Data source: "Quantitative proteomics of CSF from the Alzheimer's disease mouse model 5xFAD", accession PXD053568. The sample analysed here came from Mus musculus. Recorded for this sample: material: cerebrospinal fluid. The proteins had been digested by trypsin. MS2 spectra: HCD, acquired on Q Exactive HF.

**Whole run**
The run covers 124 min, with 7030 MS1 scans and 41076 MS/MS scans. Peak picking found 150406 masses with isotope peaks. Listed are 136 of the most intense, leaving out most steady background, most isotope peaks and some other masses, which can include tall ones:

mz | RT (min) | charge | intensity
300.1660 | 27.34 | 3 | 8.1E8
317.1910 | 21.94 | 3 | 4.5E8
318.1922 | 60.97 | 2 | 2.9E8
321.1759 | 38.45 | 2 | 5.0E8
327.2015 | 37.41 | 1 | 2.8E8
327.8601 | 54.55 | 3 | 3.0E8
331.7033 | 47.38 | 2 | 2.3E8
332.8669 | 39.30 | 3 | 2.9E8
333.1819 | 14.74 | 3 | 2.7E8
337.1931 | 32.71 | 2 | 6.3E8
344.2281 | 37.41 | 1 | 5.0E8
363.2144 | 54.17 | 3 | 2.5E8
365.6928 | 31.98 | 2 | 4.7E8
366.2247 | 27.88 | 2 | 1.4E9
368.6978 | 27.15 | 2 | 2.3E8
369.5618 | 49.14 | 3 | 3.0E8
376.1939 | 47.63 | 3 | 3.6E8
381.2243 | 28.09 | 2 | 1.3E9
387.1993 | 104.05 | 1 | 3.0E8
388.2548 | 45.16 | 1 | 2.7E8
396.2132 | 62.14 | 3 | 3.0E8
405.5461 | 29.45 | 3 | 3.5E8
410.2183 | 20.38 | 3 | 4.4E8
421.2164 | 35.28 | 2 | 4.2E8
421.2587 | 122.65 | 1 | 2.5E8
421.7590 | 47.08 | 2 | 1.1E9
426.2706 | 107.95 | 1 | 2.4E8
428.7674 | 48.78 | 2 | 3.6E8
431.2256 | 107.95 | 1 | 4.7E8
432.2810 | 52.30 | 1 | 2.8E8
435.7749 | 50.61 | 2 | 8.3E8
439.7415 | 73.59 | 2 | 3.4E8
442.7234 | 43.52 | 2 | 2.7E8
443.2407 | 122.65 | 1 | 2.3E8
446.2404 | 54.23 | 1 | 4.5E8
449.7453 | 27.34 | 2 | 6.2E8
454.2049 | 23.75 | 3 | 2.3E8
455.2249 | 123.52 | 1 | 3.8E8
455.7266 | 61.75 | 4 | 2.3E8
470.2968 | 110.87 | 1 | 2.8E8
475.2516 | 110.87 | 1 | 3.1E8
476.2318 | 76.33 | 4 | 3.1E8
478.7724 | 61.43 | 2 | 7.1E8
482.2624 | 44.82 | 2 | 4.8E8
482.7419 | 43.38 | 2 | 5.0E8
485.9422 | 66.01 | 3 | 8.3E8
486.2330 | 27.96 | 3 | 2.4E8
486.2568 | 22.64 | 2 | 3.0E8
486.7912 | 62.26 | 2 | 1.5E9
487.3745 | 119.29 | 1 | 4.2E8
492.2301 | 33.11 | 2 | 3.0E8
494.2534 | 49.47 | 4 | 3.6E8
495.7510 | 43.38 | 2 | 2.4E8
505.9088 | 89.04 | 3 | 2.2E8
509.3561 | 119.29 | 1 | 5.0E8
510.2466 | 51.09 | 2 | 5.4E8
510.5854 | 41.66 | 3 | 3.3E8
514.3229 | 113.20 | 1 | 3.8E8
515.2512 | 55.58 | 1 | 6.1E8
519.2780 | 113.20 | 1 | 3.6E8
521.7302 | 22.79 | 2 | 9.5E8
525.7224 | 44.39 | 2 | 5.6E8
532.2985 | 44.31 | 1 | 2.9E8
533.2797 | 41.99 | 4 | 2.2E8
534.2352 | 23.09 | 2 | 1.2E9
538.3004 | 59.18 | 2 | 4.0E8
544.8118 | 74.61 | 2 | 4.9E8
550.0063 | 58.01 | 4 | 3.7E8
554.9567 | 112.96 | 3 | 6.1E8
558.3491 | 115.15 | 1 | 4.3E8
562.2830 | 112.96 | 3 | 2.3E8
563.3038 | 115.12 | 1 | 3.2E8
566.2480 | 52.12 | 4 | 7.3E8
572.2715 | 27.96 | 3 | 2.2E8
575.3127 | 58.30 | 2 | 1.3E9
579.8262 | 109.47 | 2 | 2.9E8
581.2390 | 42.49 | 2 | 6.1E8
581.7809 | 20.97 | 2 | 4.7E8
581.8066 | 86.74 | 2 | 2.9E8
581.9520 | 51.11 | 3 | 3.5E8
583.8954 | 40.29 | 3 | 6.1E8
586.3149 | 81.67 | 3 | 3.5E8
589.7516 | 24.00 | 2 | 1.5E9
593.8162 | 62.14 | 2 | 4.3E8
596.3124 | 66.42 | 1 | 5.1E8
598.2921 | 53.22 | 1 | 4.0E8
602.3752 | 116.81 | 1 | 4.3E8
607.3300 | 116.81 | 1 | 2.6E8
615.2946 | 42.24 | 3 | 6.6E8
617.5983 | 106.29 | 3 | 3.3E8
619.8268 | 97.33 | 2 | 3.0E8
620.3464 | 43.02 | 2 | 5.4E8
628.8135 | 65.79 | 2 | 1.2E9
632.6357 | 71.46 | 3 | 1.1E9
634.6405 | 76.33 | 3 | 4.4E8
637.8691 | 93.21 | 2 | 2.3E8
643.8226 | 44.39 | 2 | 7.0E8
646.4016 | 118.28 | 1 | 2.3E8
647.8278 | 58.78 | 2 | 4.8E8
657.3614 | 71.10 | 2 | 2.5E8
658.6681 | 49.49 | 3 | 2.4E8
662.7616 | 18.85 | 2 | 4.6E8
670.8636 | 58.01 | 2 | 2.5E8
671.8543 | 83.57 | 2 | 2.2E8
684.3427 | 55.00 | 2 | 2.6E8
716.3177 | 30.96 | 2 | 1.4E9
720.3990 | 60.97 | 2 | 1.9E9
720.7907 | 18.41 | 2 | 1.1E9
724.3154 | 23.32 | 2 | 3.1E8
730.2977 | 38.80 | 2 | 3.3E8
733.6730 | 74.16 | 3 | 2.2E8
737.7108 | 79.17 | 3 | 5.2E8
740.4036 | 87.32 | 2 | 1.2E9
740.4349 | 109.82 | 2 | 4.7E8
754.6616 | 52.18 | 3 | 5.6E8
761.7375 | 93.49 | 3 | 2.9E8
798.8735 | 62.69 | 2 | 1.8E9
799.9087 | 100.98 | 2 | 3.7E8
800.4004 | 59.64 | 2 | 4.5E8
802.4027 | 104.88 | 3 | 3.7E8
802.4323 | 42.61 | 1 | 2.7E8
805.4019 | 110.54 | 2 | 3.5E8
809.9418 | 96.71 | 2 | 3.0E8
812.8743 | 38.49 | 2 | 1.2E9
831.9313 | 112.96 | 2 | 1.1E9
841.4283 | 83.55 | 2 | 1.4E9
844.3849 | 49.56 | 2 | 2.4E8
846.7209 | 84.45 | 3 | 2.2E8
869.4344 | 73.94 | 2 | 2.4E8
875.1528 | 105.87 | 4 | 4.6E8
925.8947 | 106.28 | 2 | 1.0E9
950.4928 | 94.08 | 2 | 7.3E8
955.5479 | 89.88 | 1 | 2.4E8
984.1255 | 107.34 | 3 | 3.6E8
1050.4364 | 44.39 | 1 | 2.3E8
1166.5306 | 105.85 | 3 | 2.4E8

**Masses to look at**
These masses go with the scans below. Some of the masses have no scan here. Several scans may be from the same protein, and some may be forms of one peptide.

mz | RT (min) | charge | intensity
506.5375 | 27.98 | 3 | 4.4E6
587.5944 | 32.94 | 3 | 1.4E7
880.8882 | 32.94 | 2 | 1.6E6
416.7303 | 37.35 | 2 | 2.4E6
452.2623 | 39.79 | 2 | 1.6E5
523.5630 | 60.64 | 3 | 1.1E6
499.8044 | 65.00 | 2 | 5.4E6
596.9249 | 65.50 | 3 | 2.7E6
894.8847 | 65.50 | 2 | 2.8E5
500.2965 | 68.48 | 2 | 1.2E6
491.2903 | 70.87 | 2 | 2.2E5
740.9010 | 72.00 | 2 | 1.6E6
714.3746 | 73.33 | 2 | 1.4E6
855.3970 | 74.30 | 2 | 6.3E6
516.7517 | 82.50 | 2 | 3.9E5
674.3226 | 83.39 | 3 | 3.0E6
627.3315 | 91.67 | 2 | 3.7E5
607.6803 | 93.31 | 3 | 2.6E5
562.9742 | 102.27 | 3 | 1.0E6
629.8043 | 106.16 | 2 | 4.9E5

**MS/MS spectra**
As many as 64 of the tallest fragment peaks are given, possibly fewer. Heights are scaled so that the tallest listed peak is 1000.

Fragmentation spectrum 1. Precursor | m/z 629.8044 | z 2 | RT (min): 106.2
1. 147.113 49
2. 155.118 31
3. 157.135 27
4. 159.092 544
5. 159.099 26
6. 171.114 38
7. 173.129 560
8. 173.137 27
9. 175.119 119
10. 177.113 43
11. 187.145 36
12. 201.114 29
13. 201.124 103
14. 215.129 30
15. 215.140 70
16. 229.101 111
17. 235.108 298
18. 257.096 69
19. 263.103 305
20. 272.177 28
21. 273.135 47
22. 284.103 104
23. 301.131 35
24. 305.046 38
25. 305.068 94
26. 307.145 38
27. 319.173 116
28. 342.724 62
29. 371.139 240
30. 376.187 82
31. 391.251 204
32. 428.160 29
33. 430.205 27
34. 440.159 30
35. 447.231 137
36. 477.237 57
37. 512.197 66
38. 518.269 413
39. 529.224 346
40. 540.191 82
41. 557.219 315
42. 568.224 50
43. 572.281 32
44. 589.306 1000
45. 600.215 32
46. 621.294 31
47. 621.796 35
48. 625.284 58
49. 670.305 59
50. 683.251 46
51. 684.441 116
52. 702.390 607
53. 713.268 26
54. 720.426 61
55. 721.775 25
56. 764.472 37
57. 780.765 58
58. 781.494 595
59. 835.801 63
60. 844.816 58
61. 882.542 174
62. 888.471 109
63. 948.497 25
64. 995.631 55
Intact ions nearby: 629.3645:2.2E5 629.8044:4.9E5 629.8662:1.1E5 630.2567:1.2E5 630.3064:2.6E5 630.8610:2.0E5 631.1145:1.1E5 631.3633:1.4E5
Rank 1: C[Pyro-carbamidomethyl]LNWLAAQGSR - likely
Source protein: Phosphoinositide-3-kinase-interacting protein 1 (Pik3ip1, Q7TMJ8), if the peptide is right
Identified fragments: 589.306 -> y(6) | 702.390 -> y(7) | 159.092 -> W immonium | 518.269 -> y(5) | 529.224 -> a(4) | 557.219 -> b(4) | 371.139 -> b(3) | 447.231 -> y(4) | 175.119 -> y(1) | 319.173 -> y(3) | 229.101 -> a(2) | 888.471 -> y(8) | 540.191 -> b(4)-17 | 257.096 -> b(2) | 670.305 -> b(5) | 273.135 -> internal NW-28 | 621.796 -> parent-17^2 13C | 301.131 -> internal NW | 572.281 -> y(6)-17 | 621.294 -> parent-17^2 | 430.205 -> y(4)-17

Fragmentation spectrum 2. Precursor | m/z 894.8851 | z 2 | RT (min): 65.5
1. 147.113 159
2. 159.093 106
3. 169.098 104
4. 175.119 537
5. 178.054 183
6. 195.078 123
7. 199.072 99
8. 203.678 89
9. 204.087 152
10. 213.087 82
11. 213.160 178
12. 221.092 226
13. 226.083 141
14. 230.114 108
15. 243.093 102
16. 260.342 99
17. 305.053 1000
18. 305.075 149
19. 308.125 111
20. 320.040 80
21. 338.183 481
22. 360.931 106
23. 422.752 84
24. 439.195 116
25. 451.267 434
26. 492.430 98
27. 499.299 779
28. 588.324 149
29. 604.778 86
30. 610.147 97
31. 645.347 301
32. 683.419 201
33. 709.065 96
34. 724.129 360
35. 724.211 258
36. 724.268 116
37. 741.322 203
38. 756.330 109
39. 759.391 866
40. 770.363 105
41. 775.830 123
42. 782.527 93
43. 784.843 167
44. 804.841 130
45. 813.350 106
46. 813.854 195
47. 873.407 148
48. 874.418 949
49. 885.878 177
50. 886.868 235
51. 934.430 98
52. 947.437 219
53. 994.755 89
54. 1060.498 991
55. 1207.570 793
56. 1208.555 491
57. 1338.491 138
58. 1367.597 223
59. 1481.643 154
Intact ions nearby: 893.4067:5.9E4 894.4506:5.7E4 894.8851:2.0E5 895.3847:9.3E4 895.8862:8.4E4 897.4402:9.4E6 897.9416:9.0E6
Rank 1: YGSGGC[Carbamidomethyl]FWDNGHLYR - near certain
Source protein: Phosphoinositide-3-kinase-interacting protein 1 (Pik3ip1, Q7TMJ8)
Identified fragments: 1060.498 -> y(8) | 874.418 -> y(7) | 759.391 -> y(6) | 1207.570 -> y(9) | 175.119 -> y(1) | 338.183 -> y(2) | 451.267 -> y(3) | 645.347 -> y(5) | 221.092 -> b(2) | 1367.597 -> y(10) | 741.322 -> y(12)^2 | 813.854 -> y(14)^2 13C | 885.878 -> parent-18^2 | 784.843 -> y(13)^2 | 1481.643 -> y(12) | 588.324 -> y(4) | 1338.491 -> b(12) | 804.841 -> y(14)-17^2 | 775.830 -> y(13)-18^2 | 308.125 -> b(3) | 813.350 -> y(14)^2 | 159.093 -> W immonium

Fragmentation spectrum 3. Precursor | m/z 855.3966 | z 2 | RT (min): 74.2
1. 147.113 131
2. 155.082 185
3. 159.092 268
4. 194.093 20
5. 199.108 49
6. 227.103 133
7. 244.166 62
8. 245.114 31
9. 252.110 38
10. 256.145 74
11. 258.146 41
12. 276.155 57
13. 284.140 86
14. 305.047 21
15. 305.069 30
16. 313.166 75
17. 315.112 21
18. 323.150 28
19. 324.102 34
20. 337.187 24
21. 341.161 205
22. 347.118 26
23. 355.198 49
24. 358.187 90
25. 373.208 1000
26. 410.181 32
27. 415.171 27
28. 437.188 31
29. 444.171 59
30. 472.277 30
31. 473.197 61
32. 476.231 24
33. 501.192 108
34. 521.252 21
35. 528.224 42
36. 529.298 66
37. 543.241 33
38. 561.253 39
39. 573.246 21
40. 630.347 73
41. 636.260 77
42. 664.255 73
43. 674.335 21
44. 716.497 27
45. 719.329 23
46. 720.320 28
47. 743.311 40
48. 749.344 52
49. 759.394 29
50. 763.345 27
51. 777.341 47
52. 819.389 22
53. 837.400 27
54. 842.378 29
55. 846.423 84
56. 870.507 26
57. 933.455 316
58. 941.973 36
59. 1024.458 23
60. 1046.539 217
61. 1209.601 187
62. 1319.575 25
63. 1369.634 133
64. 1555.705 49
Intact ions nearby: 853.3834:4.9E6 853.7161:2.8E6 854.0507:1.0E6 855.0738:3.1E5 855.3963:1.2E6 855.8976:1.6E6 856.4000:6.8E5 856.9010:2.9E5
Rank 1: GPWC[Carbamidomethyl]YISSETGVPEK - near certain
Source protein: Phosphoinositide-3-kinase-interacting protein 1 (Pik3ip1, Q7TMJ8)
Identified fragments: 373.208 -> y(3) | 933.455 -> y(9) | 159.092 -> W immonium | 1046.539 -> y(10) | 341.161 -> b(3) | 1209.601 -> y(11) | 155.082 -> b(2) | 1369.634 -> y(12) | 227.103 -> internal PE | 147.113 -> y(1) | 501.192 -> b(4) | 284.140 -> internal PW | 846.423 -> y(8) | 636.260 -> a(5) | 313.166 -> a(3) | 256.145 -> internal PW-28 | 630.347 -> y(6) | 664.255 -> b(5) | 529.298 -> y(5) | 473.197 -> a(4) | 444.171 -> internal PWC[Carbamidomethyl] | 276.155 -> y(2) | 749.344 -> a(6) | 1555.705 -> y(13) | 355.198 -> y(3)-18 | 199.108 -> internal PE-28 | 777.341 -> b(6) | 258.146 -> y(2)-18 | 324.102 -> internal C[Carbamidomethyl]Y | 437.188 -> internal C[Carbamidomethyl]YI | 472.277 -> y(4) | 759.394 -> y(7) | 323.150 -> b(3)-18 | 720.320 -> internal PWC[Carbamidomethyl]YI | 347.118 -> internal WC[Carbamidomethyl] | 1319.575 -> b(12)-18

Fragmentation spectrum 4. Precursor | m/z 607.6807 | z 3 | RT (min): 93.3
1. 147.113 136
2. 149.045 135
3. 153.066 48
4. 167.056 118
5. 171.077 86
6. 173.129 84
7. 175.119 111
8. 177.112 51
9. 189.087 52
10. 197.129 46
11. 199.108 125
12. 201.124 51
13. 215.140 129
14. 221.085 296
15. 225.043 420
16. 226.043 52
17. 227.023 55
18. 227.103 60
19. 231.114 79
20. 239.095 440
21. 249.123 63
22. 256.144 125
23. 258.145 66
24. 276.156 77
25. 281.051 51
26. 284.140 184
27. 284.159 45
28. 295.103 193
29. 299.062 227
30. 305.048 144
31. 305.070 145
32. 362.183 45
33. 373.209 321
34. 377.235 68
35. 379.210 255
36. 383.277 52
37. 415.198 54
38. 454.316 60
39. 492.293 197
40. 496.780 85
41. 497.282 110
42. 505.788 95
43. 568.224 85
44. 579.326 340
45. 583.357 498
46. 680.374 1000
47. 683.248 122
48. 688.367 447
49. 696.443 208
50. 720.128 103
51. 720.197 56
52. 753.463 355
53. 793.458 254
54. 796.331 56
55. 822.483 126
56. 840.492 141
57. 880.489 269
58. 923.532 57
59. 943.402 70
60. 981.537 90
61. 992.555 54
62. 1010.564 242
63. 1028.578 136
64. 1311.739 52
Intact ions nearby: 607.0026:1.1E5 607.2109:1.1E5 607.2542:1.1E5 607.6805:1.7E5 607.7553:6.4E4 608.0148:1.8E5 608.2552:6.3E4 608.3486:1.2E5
Rank 1: RLIAELGSTSITSLGFR - near certain
Source protein: Protein FAM3C (Fam3c, Q91VU0)
Identified fragments: 680.374 -> y(6) | 583.357 -> b(5) | 753.463 -> b(7) | 579.326 -> y(5) | 880.489 -> y(8) | 379.210 -> y(3) | 793.458 -> y(7) | 1010.564 -> b(10)-18 | 696.443 -> b(6) | 492.293 -> y(4) | 840.492 -> b(8) | 1028.578 -> b(10) | 215.140 -> internal IT | 822.483 -> b(8)-18 | 175.119 -> y(1) | 505.788 -> b(10)-18^2 | 981.537 -> y(9) | 171.077 -> internal ST-18 | 173.129 -> internal SI-28 | 377.235 -> b(7)^2 | 258.145 -> internal LGS | 454.316 -> b(4) | 923.532 -> b(9)-18 | 1311.739 -> b(13)-18 | 383.277 -> b(3) | 189.087 -> internal ST | 201.124 -> internal SI | 197.129 -> internal IT-18 | 362.183 -> y(3)-17

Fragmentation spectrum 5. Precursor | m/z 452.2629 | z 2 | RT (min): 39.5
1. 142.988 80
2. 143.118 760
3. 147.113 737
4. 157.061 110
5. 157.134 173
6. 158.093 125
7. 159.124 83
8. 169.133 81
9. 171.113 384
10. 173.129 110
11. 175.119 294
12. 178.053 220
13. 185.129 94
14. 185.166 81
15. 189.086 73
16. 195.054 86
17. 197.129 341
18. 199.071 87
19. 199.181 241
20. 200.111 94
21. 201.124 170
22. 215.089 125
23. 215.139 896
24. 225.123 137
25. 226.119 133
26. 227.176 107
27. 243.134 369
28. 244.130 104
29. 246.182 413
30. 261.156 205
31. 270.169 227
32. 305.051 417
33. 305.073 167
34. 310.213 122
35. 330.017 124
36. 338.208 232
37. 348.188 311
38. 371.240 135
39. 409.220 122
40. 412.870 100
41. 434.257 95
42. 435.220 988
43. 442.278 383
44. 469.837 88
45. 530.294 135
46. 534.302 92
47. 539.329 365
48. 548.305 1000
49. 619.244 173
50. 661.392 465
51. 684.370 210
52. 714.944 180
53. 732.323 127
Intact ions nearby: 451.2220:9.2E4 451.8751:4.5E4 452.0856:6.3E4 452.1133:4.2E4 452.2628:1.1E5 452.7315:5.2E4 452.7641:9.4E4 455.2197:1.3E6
Rank 1: ELILSSNK - near certain
Source protein: Leucine-rich repeat transmembrane neuronal protein 2 (Lrrtm2, Q8BGA3) (or a close relative)
Identified fragments: 548.305 -> y(5) | 435.220 -> y(4) | 215.139 -> a(2) | 147.113 -> y(1) | 661.392 -> y(6) | 243.134 -> b(2) | 348.188 -> y(3) | 199.181 -> internal LI-28 | 338.208 -> b(3)-18 | 261.156 -> y(2) | 201.124 -> internal LS | 225.123 -> b(2)-18 | 530.294 -> y(5)-18 | 173.129 -> internal LS-28 | 227.176 -> internal LI | 244.130 -> y(2)-17

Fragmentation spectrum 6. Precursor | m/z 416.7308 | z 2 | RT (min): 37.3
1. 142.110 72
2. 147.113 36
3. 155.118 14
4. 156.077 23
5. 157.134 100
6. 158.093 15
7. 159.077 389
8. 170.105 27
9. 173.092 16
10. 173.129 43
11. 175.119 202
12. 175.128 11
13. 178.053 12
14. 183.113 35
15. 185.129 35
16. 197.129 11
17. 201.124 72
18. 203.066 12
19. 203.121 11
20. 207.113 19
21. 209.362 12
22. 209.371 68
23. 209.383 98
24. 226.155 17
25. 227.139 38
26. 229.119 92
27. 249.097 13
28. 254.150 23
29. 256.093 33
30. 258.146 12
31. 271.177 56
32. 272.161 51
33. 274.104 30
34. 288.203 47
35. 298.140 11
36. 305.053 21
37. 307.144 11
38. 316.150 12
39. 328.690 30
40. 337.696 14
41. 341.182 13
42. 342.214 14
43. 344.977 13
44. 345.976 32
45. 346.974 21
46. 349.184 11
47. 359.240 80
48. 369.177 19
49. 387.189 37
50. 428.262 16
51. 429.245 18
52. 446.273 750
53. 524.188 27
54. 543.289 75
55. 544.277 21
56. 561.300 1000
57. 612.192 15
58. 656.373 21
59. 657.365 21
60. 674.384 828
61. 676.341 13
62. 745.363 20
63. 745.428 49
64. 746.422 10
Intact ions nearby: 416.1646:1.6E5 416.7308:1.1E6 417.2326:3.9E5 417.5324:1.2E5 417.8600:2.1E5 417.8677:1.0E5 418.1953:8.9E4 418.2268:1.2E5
Rank 1: SALDSAIR - near certain
Source protein: Protein FAM3C (Fam3c, Q91VU0)
Identified fragments: 561.300 -> y(5) | 674.384 -> y(6) | 446.273 -> y(4) | 159.077 -> b(2) | 175.119 -> y(1) | 157.134 -> internal AL-28 | 229.119 -> internal LD | 359.240 -> y(3) | 543.289 -> y(5)-18 | 201.124 -> internal LD-28 | 271.177 -> y(2)-17 | 272.161 -> b(3) | 745.428 -> y(7) | 288.203 -> y(2) | 387.189 -> b(4) | 185.129 -> internal AL | 256.093 -> internal DSA-18 | 328.690 -> y(6)-18^2 | 274.104 -> internal DSA | 254.150 -> b(3)-18 | 544.277 -> y(5)-17 | 656.373 -> y(6)-18 | 369.177 -> b(4)-18 | 429.245 -> y(4)-17 | 428.262 -> y(4)-18 | 158.093 -> y(1)-17 | 342.214 -> y(3)-17 | 337.696 -> y(6)^2 | 203.066 -> internal DS | 316.150 -> internal LDS | 298.140 -> internal LDS-18

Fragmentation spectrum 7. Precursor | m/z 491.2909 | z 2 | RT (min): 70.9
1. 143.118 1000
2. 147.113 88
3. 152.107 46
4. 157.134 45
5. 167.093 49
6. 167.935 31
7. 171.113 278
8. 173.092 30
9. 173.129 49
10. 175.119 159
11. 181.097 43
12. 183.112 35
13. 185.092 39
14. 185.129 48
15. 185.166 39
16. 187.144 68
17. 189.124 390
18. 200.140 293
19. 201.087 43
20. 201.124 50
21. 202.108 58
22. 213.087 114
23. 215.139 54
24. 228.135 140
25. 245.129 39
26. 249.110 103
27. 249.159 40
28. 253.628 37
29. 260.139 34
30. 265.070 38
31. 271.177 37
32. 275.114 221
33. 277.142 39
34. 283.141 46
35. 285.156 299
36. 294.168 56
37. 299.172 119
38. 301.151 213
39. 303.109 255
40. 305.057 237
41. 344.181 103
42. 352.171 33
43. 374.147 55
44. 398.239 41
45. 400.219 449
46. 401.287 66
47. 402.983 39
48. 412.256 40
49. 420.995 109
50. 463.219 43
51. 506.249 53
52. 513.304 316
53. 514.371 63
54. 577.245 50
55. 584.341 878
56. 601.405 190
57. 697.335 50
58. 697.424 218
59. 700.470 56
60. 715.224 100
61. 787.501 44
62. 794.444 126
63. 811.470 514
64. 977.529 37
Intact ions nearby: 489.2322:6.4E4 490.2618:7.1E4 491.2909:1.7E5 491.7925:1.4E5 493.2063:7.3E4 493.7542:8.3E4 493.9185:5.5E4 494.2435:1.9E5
Rank 1: GINIALVN[Ammonia-loss]GK - likely
Source protein: Protein FAM3C (Fam3c, Q91VU0), if the peptide is right
Identified fragments: 143.118 -> a(2) | 584.341 -> y(6) | 811.470 -> y(8) | 400.219 -> y(4) | 513.304 -> y(5) | 285.156 -> b(3) | 200.140 -> internal IN-28 | 171.113 -> b(2) | 697.424 -> y(7) | 301.151 -> y(3) | 228.135 -> internal IN | 794.444 -> y(8)-17 | 299.172 -> internal NIA | 147.113 -> y(1) | 185.129 -> internal IA | 283.141 -> y(3)-18 | 157.134 -> internal IA-28 | 398.239 -> b(4) | 412.256 -> internal INIA

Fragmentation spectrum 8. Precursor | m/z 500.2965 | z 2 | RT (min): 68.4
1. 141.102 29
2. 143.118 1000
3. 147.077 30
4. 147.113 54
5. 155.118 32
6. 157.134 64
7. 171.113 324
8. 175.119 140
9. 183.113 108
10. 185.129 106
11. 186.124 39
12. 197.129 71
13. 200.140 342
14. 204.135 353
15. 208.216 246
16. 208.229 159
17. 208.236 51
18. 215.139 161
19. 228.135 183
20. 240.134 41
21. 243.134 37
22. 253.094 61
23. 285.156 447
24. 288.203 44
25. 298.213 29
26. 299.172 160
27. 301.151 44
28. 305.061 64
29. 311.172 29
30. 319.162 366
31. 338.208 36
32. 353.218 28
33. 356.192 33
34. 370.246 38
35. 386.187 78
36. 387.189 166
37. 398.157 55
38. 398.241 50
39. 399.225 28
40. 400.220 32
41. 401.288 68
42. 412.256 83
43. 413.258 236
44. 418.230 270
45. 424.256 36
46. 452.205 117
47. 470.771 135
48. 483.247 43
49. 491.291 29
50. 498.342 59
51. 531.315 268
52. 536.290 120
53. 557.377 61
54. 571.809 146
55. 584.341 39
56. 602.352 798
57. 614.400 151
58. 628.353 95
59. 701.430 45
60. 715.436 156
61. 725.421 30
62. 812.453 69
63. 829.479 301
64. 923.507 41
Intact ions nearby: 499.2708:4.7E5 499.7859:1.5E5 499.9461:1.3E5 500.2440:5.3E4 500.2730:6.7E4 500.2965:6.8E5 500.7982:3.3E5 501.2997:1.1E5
Rank 1: GINIALVN[Deamidated]GK - near certain
Source protein: Protein FAM3C (Fam3c, Q91VU0)
Identified fragments: 143.118 -> a(2) | 602.352 -> y(6) | 285.156 -> b(3) | 319.162 -> y(3) | 204.135 -> y(2) | 200.140 -> internal IN-28 | 171.113 -> b(2) | 829.479 -> y(8) | 418.230 -> y(4) | 531.315 -> y(5) | 228.135 -> internal IN | 299.172 -> internal NIA | 715.436 -> y(7) | 185.129 -> internal IA | 412.256 -> internal INIA | 812.453 -> y(8)-17 | 157.134 -> internal IA-28 | 147.113 -> y(1) | 398.241 -> b(4) | 301.151 -> y(3)-18 | 186.124 -> y(2)-18 | 370.246 -> a(4) | 400.220 -> y(4)-18 | 298.213 -> internal IAL | 491.291 -> parent-18^2 | 399.225 -> internal ALVN[Deamidated]

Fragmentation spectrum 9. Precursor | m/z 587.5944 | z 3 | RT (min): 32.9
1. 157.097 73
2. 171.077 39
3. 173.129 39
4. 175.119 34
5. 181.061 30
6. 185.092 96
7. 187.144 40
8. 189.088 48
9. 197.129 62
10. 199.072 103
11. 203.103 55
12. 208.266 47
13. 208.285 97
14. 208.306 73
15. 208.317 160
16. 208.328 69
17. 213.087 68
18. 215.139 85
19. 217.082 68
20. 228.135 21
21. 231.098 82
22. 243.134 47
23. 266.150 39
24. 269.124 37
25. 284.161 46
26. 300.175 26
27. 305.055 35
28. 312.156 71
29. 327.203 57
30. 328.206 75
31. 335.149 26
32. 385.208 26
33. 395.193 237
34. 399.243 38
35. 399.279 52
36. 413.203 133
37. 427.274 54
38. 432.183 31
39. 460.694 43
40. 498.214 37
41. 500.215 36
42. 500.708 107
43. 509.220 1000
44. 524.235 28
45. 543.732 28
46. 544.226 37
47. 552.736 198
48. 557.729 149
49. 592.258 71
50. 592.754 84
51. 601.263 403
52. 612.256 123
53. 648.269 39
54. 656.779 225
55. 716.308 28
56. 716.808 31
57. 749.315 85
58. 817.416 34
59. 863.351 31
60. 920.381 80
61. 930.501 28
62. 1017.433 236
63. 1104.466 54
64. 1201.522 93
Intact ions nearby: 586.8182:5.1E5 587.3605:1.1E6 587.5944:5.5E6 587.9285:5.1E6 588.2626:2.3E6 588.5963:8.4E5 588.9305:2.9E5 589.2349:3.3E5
Rank 1: ESLTEPSPGNHNYC[Carbamidomethyl]R - near certain
Source protein: Phosphoinositide-3-kinase-interacting protein 1 (Pik3ip1, Q7TMJ8)
Identified fragments: 509.220 -> y(8)^2 | 601.263 -> y(10)^2 | 1017.433 -> y(8) | 656.779 -> y(11)-18^2 | 552.736 -> y(9)^2 | 413.203 -> b(4)-18 | 612.256 -> y(4) | 500.708 -> y(8)-17^2 | 199.072 -> b(2)-18 | 185.092 -> internal PS | 1201.522 -> y(10) | 215.139 -> internal LT | 749.315 -> y(5) | 592.754 -> y(10)-17^2 | 231.098 -> internal TE | 920.381 -> y(7) | 157.097 -> internal PS-28 | 312.156 -> b(3)-18 | 592.258 -> y(10)-18^2 | 213.087 -> internal TE-18 | 217.082 -> b(2) | 197.129 -> internal LT-18 | 203.103 -> internal TE-28 | 1104.466 -> y(9) | 189.088 -> a(2) | 460.694 -> y(7)^2 | 187.144 -> internal LT-28 | 544.226 -> y(9)-17^2 | 269.124 -> internal PGN | 498.214 -> y(3) | 175.119 -> y(1) | 863.351 -> y(6) | 432.183 -> y(6)^2 | 716.808 -> y(12)^2 13C | 716.308 -> y(12)^2 | 543.732 -> y(9)-18^2 | 335.149 -> y(2)

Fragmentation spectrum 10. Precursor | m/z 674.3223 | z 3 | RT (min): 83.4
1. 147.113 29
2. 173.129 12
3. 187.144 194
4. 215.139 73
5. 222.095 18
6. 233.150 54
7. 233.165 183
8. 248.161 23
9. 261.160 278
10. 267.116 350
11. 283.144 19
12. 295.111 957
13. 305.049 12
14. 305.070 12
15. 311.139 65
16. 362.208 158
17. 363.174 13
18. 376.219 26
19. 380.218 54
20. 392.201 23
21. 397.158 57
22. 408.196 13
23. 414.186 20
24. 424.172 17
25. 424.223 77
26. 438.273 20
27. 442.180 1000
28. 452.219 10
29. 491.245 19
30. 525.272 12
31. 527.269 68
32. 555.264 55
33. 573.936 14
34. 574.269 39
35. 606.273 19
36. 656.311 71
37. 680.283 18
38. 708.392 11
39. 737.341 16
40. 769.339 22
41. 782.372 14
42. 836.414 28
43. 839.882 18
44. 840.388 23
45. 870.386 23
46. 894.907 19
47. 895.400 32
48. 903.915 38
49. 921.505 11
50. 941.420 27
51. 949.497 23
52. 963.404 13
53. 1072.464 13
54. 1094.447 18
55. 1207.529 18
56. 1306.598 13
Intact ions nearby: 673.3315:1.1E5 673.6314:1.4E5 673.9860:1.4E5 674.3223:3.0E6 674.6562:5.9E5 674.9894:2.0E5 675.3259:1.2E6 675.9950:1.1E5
Rank 1: TIQDGTVVLMATYDDGATK with a sodium ion in place of a proton (+21.982 Da) (unlocalised) - toss-up
Source protein: Protein FAM3C (Fam3c, Q91VU0), if the peptide is right
Identified fragments: 187.144 -> a(2) | 215.139 -> b(2) | 903.915 -> y(17)^2 | 895.400 -> y(17)-17^2 | 147.113 -> y(1) | 836.414 -> b(8) | 941.420 -> y(9) | 376.219 -> y(4) | 248.161 -> y(2) | 870.386 -> y(8) | 949.497 -> b(9) | 840.388 -> y(16)^2 13C | 769.339 -> y(7) | 606.273 -> y(6) | 894.907 -> y(17)-18^2 | 491.245 -> y(5) | 839.882 -> y(16)^2 | 737.341 -> b(7) | 1072.464 -> y(10) | 921.505 -> a(9)

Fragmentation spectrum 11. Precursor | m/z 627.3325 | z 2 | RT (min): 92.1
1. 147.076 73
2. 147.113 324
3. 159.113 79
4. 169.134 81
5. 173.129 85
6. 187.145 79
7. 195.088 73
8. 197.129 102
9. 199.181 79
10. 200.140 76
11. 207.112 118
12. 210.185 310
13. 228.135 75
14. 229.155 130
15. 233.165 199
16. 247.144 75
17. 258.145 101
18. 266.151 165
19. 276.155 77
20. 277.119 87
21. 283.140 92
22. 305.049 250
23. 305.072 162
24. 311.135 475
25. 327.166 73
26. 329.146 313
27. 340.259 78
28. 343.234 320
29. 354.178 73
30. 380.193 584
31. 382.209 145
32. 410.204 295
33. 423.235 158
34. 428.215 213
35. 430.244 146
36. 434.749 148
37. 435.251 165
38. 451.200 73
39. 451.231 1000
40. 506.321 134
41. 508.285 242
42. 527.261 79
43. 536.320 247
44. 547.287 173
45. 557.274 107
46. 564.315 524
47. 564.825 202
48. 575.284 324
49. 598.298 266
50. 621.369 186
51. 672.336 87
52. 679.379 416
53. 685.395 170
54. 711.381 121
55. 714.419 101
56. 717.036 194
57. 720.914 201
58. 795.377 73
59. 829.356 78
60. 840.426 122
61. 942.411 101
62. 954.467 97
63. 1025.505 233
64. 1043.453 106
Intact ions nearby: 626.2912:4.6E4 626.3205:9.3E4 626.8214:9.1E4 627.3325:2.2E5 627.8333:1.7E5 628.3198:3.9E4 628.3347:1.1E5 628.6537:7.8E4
Rank 1: EAQVFPPANALP - near certain
Source protein: Phosphoinositide-3-kinase-interacting protein 1 (Pik3ip1, Q7TMJ8)
Identified fragments: 451.231 -> internal PPANA | 380.193 -> internal PPAN | 564.315 -> internal PPANAL | 311.135 -> b(3)-18 | 679.379 -> y(7) | 575.284 -> b(5) | 329.146 -> b(3) | 410.204 -> b(4)-18 | 1025.505 -> b(10) | 428.215 -> b(4) | 547.287 -> a(5) | 266.151 -> internal PPA | 229.155 -> y(2) | 840.426 -> b(8) | 557.274 -> b(5)-18 | 954.467 -> b(9) | 283.140 -> internal PAN | 672.336 -> b(6) | 354.178 -> internal PANA

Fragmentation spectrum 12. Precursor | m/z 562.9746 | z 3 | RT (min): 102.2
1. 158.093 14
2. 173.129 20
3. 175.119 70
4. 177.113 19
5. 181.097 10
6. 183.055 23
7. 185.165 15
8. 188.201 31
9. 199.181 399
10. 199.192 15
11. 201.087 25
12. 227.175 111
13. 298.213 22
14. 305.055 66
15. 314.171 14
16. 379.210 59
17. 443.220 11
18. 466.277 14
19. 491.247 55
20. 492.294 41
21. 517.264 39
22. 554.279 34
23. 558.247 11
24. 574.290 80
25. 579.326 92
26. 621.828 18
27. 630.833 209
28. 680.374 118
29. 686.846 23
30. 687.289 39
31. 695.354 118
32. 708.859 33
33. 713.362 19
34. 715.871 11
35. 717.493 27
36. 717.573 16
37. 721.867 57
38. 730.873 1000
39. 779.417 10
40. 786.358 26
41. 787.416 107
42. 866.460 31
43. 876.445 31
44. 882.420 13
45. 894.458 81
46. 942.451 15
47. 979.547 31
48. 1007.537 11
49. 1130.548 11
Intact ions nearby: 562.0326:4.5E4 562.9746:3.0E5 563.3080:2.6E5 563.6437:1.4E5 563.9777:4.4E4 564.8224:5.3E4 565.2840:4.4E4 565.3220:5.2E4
Rank 1: unassigned

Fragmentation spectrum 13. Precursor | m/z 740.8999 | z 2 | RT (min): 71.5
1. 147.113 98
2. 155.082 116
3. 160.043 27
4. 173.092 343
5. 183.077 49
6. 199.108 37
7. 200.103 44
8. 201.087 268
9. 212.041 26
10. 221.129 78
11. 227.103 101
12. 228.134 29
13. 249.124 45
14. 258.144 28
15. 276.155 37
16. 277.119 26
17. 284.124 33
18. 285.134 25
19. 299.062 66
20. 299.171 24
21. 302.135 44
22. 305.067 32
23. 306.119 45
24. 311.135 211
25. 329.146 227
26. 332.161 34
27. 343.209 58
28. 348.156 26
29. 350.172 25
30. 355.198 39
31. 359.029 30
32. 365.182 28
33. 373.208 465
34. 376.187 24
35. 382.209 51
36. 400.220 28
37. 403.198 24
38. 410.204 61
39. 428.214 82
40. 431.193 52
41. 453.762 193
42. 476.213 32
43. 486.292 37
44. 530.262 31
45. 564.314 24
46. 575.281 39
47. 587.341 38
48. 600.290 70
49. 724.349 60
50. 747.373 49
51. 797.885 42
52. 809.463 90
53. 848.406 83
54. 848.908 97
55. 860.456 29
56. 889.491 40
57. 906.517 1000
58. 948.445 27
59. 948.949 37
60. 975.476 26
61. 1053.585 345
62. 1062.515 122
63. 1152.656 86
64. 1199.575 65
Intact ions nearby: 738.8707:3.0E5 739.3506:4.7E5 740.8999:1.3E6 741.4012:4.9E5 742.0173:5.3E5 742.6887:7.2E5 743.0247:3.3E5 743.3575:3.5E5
Against scan 11, this peptide measures about 227.13 Da heavier. Recurring here: that scan's b(3), b(4) and b(5). Moved by the same mass: scan 11's y(7) to 906.517 (y(9) here).
Rank 1: EAQVFPPANALPAR - very likely
Source protein: Phosphoinositide-3-kinase-interacting protein 1 (Pik3ip1, Q7TMJ8)
Identified fragments: 906.517 -> y(9) | 1053.585 -> y(10) | 173.092 -> a(2) | 201.087 -> b(2) | 329.146 -> b(3) | 311.135 -> b(3)-18 | 453.762 -> y(9)^2 | 809.463 -> y(8) | 1152.656 -> y(11) | 428.214 -> b(4) | 410.204 -> b(4)-18 | 343.209 -> y(3) | 183.077 -> b(2)-18 | 200.103 -> internal AQ | 889.491 -> y(9)-17 | 575.281 -> b(5) | 228.134 -> internal QV | 400.220 -> a(4) | 299.171 -> internal AQV | 564.314 -> internal PPANAL

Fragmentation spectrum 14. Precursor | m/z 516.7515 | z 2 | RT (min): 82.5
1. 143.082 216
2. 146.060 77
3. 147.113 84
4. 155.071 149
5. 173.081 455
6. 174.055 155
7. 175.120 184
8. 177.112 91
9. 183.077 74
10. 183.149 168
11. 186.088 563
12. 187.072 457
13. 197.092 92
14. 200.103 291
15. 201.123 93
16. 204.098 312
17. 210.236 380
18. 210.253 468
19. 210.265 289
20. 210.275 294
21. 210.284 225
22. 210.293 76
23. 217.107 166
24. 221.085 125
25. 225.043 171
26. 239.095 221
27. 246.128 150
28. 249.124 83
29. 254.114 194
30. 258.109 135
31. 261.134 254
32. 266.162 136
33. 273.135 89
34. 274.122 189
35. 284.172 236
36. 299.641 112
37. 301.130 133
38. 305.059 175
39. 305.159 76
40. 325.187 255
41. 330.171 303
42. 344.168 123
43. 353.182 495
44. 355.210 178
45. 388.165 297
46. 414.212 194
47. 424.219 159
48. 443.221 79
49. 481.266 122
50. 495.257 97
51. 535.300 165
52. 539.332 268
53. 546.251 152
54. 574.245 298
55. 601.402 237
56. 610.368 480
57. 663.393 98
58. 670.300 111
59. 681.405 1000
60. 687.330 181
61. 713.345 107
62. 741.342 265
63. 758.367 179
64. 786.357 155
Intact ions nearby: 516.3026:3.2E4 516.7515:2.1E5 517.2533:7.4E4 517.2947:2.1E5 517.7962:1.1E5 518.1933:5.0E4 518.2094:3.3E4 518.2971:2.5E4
Rank 1: C[Carbamidomethyl]LNWLAAQG - near certain
Source protein: Phosphoinositide-3-kinase-interacting protein 1 (Pik3ip1, Q7TMJ8)
Identified fragments: 186.088 -> y(2)-18 | 187.072 -> y(2)-17 | 204.098 -> y(2) | 574.245 -> b(4) | 388.165 -> b(3) | 741.342 -> b(6)-17 | 274.122 -> b(2) | 687.330 -> b(5) | 758.367 -> b(6) | 546.251 -> a(4) | 246.128 -> a(2) | 258.109 -> y(3)-17 | 670.300 -> b(5)-17

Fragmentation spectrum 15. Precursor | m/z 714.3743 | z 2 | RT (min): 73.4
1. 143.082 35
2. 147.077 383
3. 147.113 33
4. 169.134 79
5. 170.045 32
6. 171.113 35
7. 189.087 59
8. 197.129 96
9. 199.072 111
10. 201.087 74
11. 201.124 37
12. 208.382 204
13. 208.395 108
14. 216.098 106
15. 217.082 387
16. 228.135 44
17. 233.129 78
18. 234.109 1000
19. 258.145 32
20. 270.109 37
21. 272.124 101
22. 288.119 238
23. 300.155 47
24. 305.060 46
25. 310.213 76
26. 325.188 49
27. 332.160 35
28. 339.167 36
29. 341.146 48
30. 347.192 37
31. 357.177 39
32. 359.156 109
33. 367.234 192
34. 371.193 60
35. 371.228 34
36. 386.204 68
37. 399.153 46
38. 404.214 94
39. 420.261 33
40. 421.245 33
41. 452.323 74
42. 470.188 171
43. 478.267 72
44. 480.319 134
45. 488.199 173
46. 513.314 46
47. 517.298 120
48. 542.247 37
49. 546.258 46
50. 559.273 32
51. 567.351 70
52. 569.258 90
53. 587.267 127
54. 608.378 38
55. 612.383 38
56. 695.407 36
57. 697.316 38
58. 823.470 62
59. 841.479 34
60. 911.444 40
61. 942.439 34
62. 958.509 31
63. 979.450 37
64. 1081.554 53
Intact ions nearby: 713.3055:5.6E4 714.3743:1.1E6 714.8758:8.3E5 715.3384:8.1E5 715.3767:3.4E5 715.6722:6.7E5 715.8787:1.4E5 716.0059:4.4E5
Rank 1: SEAAEVQPVIGISQ - near certain
Source protein: Phosphoinositide-3-kinase-interacting protein 1 (Pik3ip1, Q7TMJ8)
Identified fragments: 234.109 -> y(2) | 217.082 -> b(2) | 147.077 -> y(1) | 288.119 -> b(3) | 367.234 -> internal PVIG | 488.199 -> b(5) | 470.188 -> b(5)-18 | 480.319 -> internal PVIGI | 587.267 -> b(6) | 517.298 -> y(5) | 199.072 -> b(2)-18 | 359.156 -> b(4) | 216.098 -> y(2)-18 | 272.124 -> internal EAA | 197.129 -> internal PV | 404.214 -> y(4) | 569.258 -> b(6)-18 | 169.134 -> internal PV-28 | 310.213 -> internal PVI | 201.087 -> internal EA | 567.351 -> internal PVIGIS | 386.204 -> y(4)-18 | 823.470 -> y(8)-18 | 371.193 -> internal AAEV | 189.087 -> a(2) | 1081.554 -> b(11) | 325.188 -> internal VQP | 341.146 -> b(4)-18 | 300.155 -> internal AEV | 228.135 -> internal VQ | 911.444 -> b(9) | 357.177 -> internal EVQ | 697.316 -> b(7)-18 | 201.124 -> internal IS | 270.109 -> b(3)-18 | 347.192 -> y(3) | 339.167 -> internal EVQ-18 | 695.407 -> y(7)-18 | 171.113 -> internal IG | 143.082 -> internal AA | 371.228 -> internal IGIS | 841.479 -> y(8) | 258.145 -> internal GIS | 559.273 -> a(6)

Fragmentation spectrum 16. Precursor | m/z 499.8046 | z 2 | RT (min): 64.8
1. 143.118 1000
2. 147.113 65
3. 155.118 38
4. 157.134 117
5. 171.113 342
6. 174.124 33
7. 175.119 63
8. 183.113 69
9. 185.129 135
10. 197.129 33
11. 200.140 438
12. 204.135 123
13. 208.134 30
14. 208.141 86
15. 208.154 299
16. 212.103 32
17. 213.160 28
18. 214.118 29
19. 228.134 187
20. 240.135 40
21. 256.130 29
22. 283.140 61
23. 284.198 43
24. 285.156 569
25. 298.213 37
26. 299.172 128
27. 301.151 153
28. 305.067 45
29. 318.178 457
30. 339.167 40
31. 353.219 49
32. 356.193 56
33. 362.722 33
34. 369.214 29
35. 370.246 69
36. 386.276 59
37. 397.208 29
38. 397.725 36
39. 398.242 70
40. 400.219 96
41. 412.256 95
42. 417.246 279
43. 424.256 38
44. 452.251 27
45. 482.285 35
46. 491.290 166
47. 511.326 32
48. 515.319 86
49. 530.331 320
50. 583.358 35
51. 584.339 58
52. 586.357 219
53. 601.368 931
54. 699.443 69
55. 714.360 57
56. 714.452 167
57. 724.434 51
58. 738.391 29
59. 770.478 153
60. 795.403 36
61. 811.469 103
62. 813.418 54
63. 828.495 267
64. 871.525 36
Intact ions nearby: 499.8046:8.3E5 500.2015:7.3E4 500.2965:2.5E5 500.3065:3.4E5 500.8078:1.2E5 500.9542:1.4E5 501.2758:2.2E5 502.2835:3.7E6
Compared with scan 8, the neutral mass is about 0.98 Da lighter. Shared peaks include scan 8's b(2), b(3), b(4), y(1) and y(2). Shifted by that mass: that scan's y(3) to 318.178, y(4) to 417.246, y(5) to 530.331, y(6) to 601.368, y(7) to 714.452.
Rank 1: GINIALVNGK - near certain
Source protein: Protein FAM3C (Fam3c, Q91VU0)
Identified fragments: 143.118 -> a(2) | 601.368 -> y(6) | 285.156 -> b(3) | 318.178 -> y(3) | 200.140 -> internal IN-28 | 171.113 -> b(2) | 530.331 -> y(5) | 417.246 -> y(4) | 828.495 -> y(8) | 228.134 -> internal IN | 714.452 -> y(7) | 491.290 -> parent-17^2 | 301.151 -> y(3)-17 | 185.129 -> internal IA | 299.172 -> internal NIA | 204.135 -> y(2) | 157.134 -> internal IA-28 | 811.469 -> y(8)-17 | 400.219 -> y(4)-17 | 412.256 -> internal INIA | 398.242 -> b(4) | 370.246 -> a(4) | 147.113 -> y(1) | 584.339 -> y(6)-17 | 284.198 -> internal ALV | 298.213 -> internal IAL | 214.118 -> internal VN | 213.160 -> internal LV | 452.251 -> b(5)-17

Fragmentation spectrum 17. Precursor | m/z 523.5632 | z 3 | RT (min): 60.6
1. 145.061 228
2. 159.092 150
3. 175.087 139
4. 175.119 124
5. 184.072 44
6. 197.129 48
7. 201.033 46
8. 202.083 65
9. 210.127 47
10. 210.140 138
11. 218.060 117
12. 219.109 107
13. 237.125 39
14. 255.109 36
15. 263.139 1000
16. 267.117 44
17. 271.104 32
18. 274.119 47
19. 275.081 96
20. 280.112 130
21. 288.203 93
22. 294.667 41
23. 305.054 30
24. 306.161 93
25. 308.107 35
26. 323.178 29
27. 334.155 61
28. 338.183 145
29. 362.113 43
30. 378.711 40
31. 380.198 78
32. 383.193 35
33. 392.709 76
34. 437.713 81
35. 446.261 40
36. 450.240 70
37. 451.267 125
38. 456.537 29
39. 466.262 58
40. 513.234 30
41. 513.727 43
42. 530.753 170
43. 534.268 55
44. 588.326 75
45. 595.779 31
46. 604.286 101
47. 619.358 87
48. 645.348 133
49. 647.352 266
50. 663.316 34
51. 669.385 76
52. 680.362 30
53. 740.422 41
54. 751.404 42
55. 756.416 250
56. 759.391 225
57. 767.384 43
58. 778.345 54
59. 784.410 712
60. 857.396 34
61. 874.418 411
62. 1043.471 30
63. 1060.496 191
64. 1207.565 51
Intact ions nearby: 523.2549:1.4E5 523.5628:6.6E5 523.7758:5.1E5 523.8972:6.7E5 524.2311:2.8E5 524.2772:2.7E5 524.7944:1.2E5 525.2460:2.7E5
Against scan 2, this peptide measures about 220.09 Da lighter. Recurring here: that scan's y(2), y(3), y(4), y(5), y(6), y(7), y(8) and y(9).
Rank 1: SGGC[Carbamidomethyl]FWDNGHLYR - near certain
Source protein: Phosphoinositide-3-kinase-interacting protein 1 (Pik3ip1, Q7TMJ8)
Identified fragments: 874.418 -> y(7) | 145.061 -> b(2) | 759.391 -> y(6) | 1060.496 -> y(8) | 530.753 -> y(8)^2 | 159.092 -> W immonium | 338.183 -> y(2) | 645.348 -> y(5) | 451.267 -> y(3) | 175.119 -> y(1) | 604.286 -> y(9)^2 | 275.081 -> internal GGC[Carbamidomethyl] | 437.713 -> y(7)^2 | 380.198 -> y(6)^2 | 588.326 -> y(4) | 202.083 -> b(3) | 1207.565 -> y(9) | 184.072 -> b(3)-18 | 362.113 -> b(4) | 294.667 -> y(4)^2 | 857.396 -> y(7)-17 | 595.779 -> y(9)-17^2 | 1043.471 -> y(8)-17 | 456.537 -> y(10)^3 | 323.178 -> y(5)^2

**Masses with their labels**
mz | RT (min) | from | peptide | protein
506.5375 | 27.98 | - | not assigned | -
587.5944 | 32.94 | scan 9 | ESLTEPSPGNHNYC[Carbamidomethyl]R | Pik3ip1
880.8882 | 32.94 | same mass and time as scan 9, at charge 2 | ESLTEPSPGNHNYC[Carbamidomethyl]R | Pik3ip1
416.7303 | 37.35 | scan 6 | SALDSAIR | Fam3c
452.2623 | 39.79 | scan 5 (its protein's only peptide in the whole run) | ELILSSNK | Lrrtm2 (or a close relative) (rests on one peptide)
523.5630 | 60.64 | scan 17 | SGGC[Carbamidomethyl]FWDNGHLYR | Pik3ip1
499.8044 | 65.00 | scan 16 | GINIALVNGK | Fam3c
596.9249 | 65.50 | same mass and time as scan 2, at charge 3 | YGSGGC[Carbamidomethyl]FWDNGHLYR | Pik3ip1
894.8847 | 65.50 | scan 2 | YGSGGC[Carbamidomethyl]FWDNGHLYR | Pik3ip1
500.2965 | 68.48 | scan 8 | GINIALVN[Deamidated]GK | Fam3c
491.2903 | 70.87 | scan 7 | GINIALVN[Ammonia-loss]GK (uncertain) | Fam3c, if the peptide is right
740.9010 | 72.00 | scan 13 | EAQVFPPANALPAR | Pik3ip1
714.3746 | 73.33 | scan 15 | SEAAEVQPVIGISQ | Pik3ip1
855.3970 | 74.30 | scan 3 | GPWC[Carbamidomethyl]YISSETGVPEK | Pik3ip1
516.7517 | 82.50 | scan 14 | C[Carbamidomethyl]LNWLAAQG | Pik3ip1
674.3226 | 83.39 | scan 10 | TIQDGTVVLMATYDDGATK and a sodium ion in place of a proton (+21.982 Da), position not fixed by the fragments (only a guess) | Fam3c, if the peptide is right
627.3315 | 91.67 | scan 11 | EAQVFPPANALP | Pik3ip1
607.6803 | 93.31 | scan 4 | RLIAELGSTSITSLGFR | Fam3c
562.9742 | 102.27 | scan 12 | not assigned | -
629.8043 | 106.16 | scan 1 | C[Pyro-carbamidomethyl]LNWLAAQGSR (uncertain) | Pik3ip1, if the peptide is right

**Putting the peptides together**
- Scans 2, 3, 9, 11, 13, 14, 15 and 17: 8 peptides of Phosphoinositide-3-kinase-interacting protein 1 (Pik3ip1, Q7TMJ8). These scans cover residues 20-34, 46-54, 57-71, 79-93 and 128-155 of its 264 residues. Scan 1 may belong here too.
- Scans 4, 6, 8 and 16: 3 peptides of Protein FAM3C (Fam3c, Q91VU0). These scans cover residues 42-49, 103-112 and 163-179 of its 227 residues. Scans 7 and 10 may belong here too.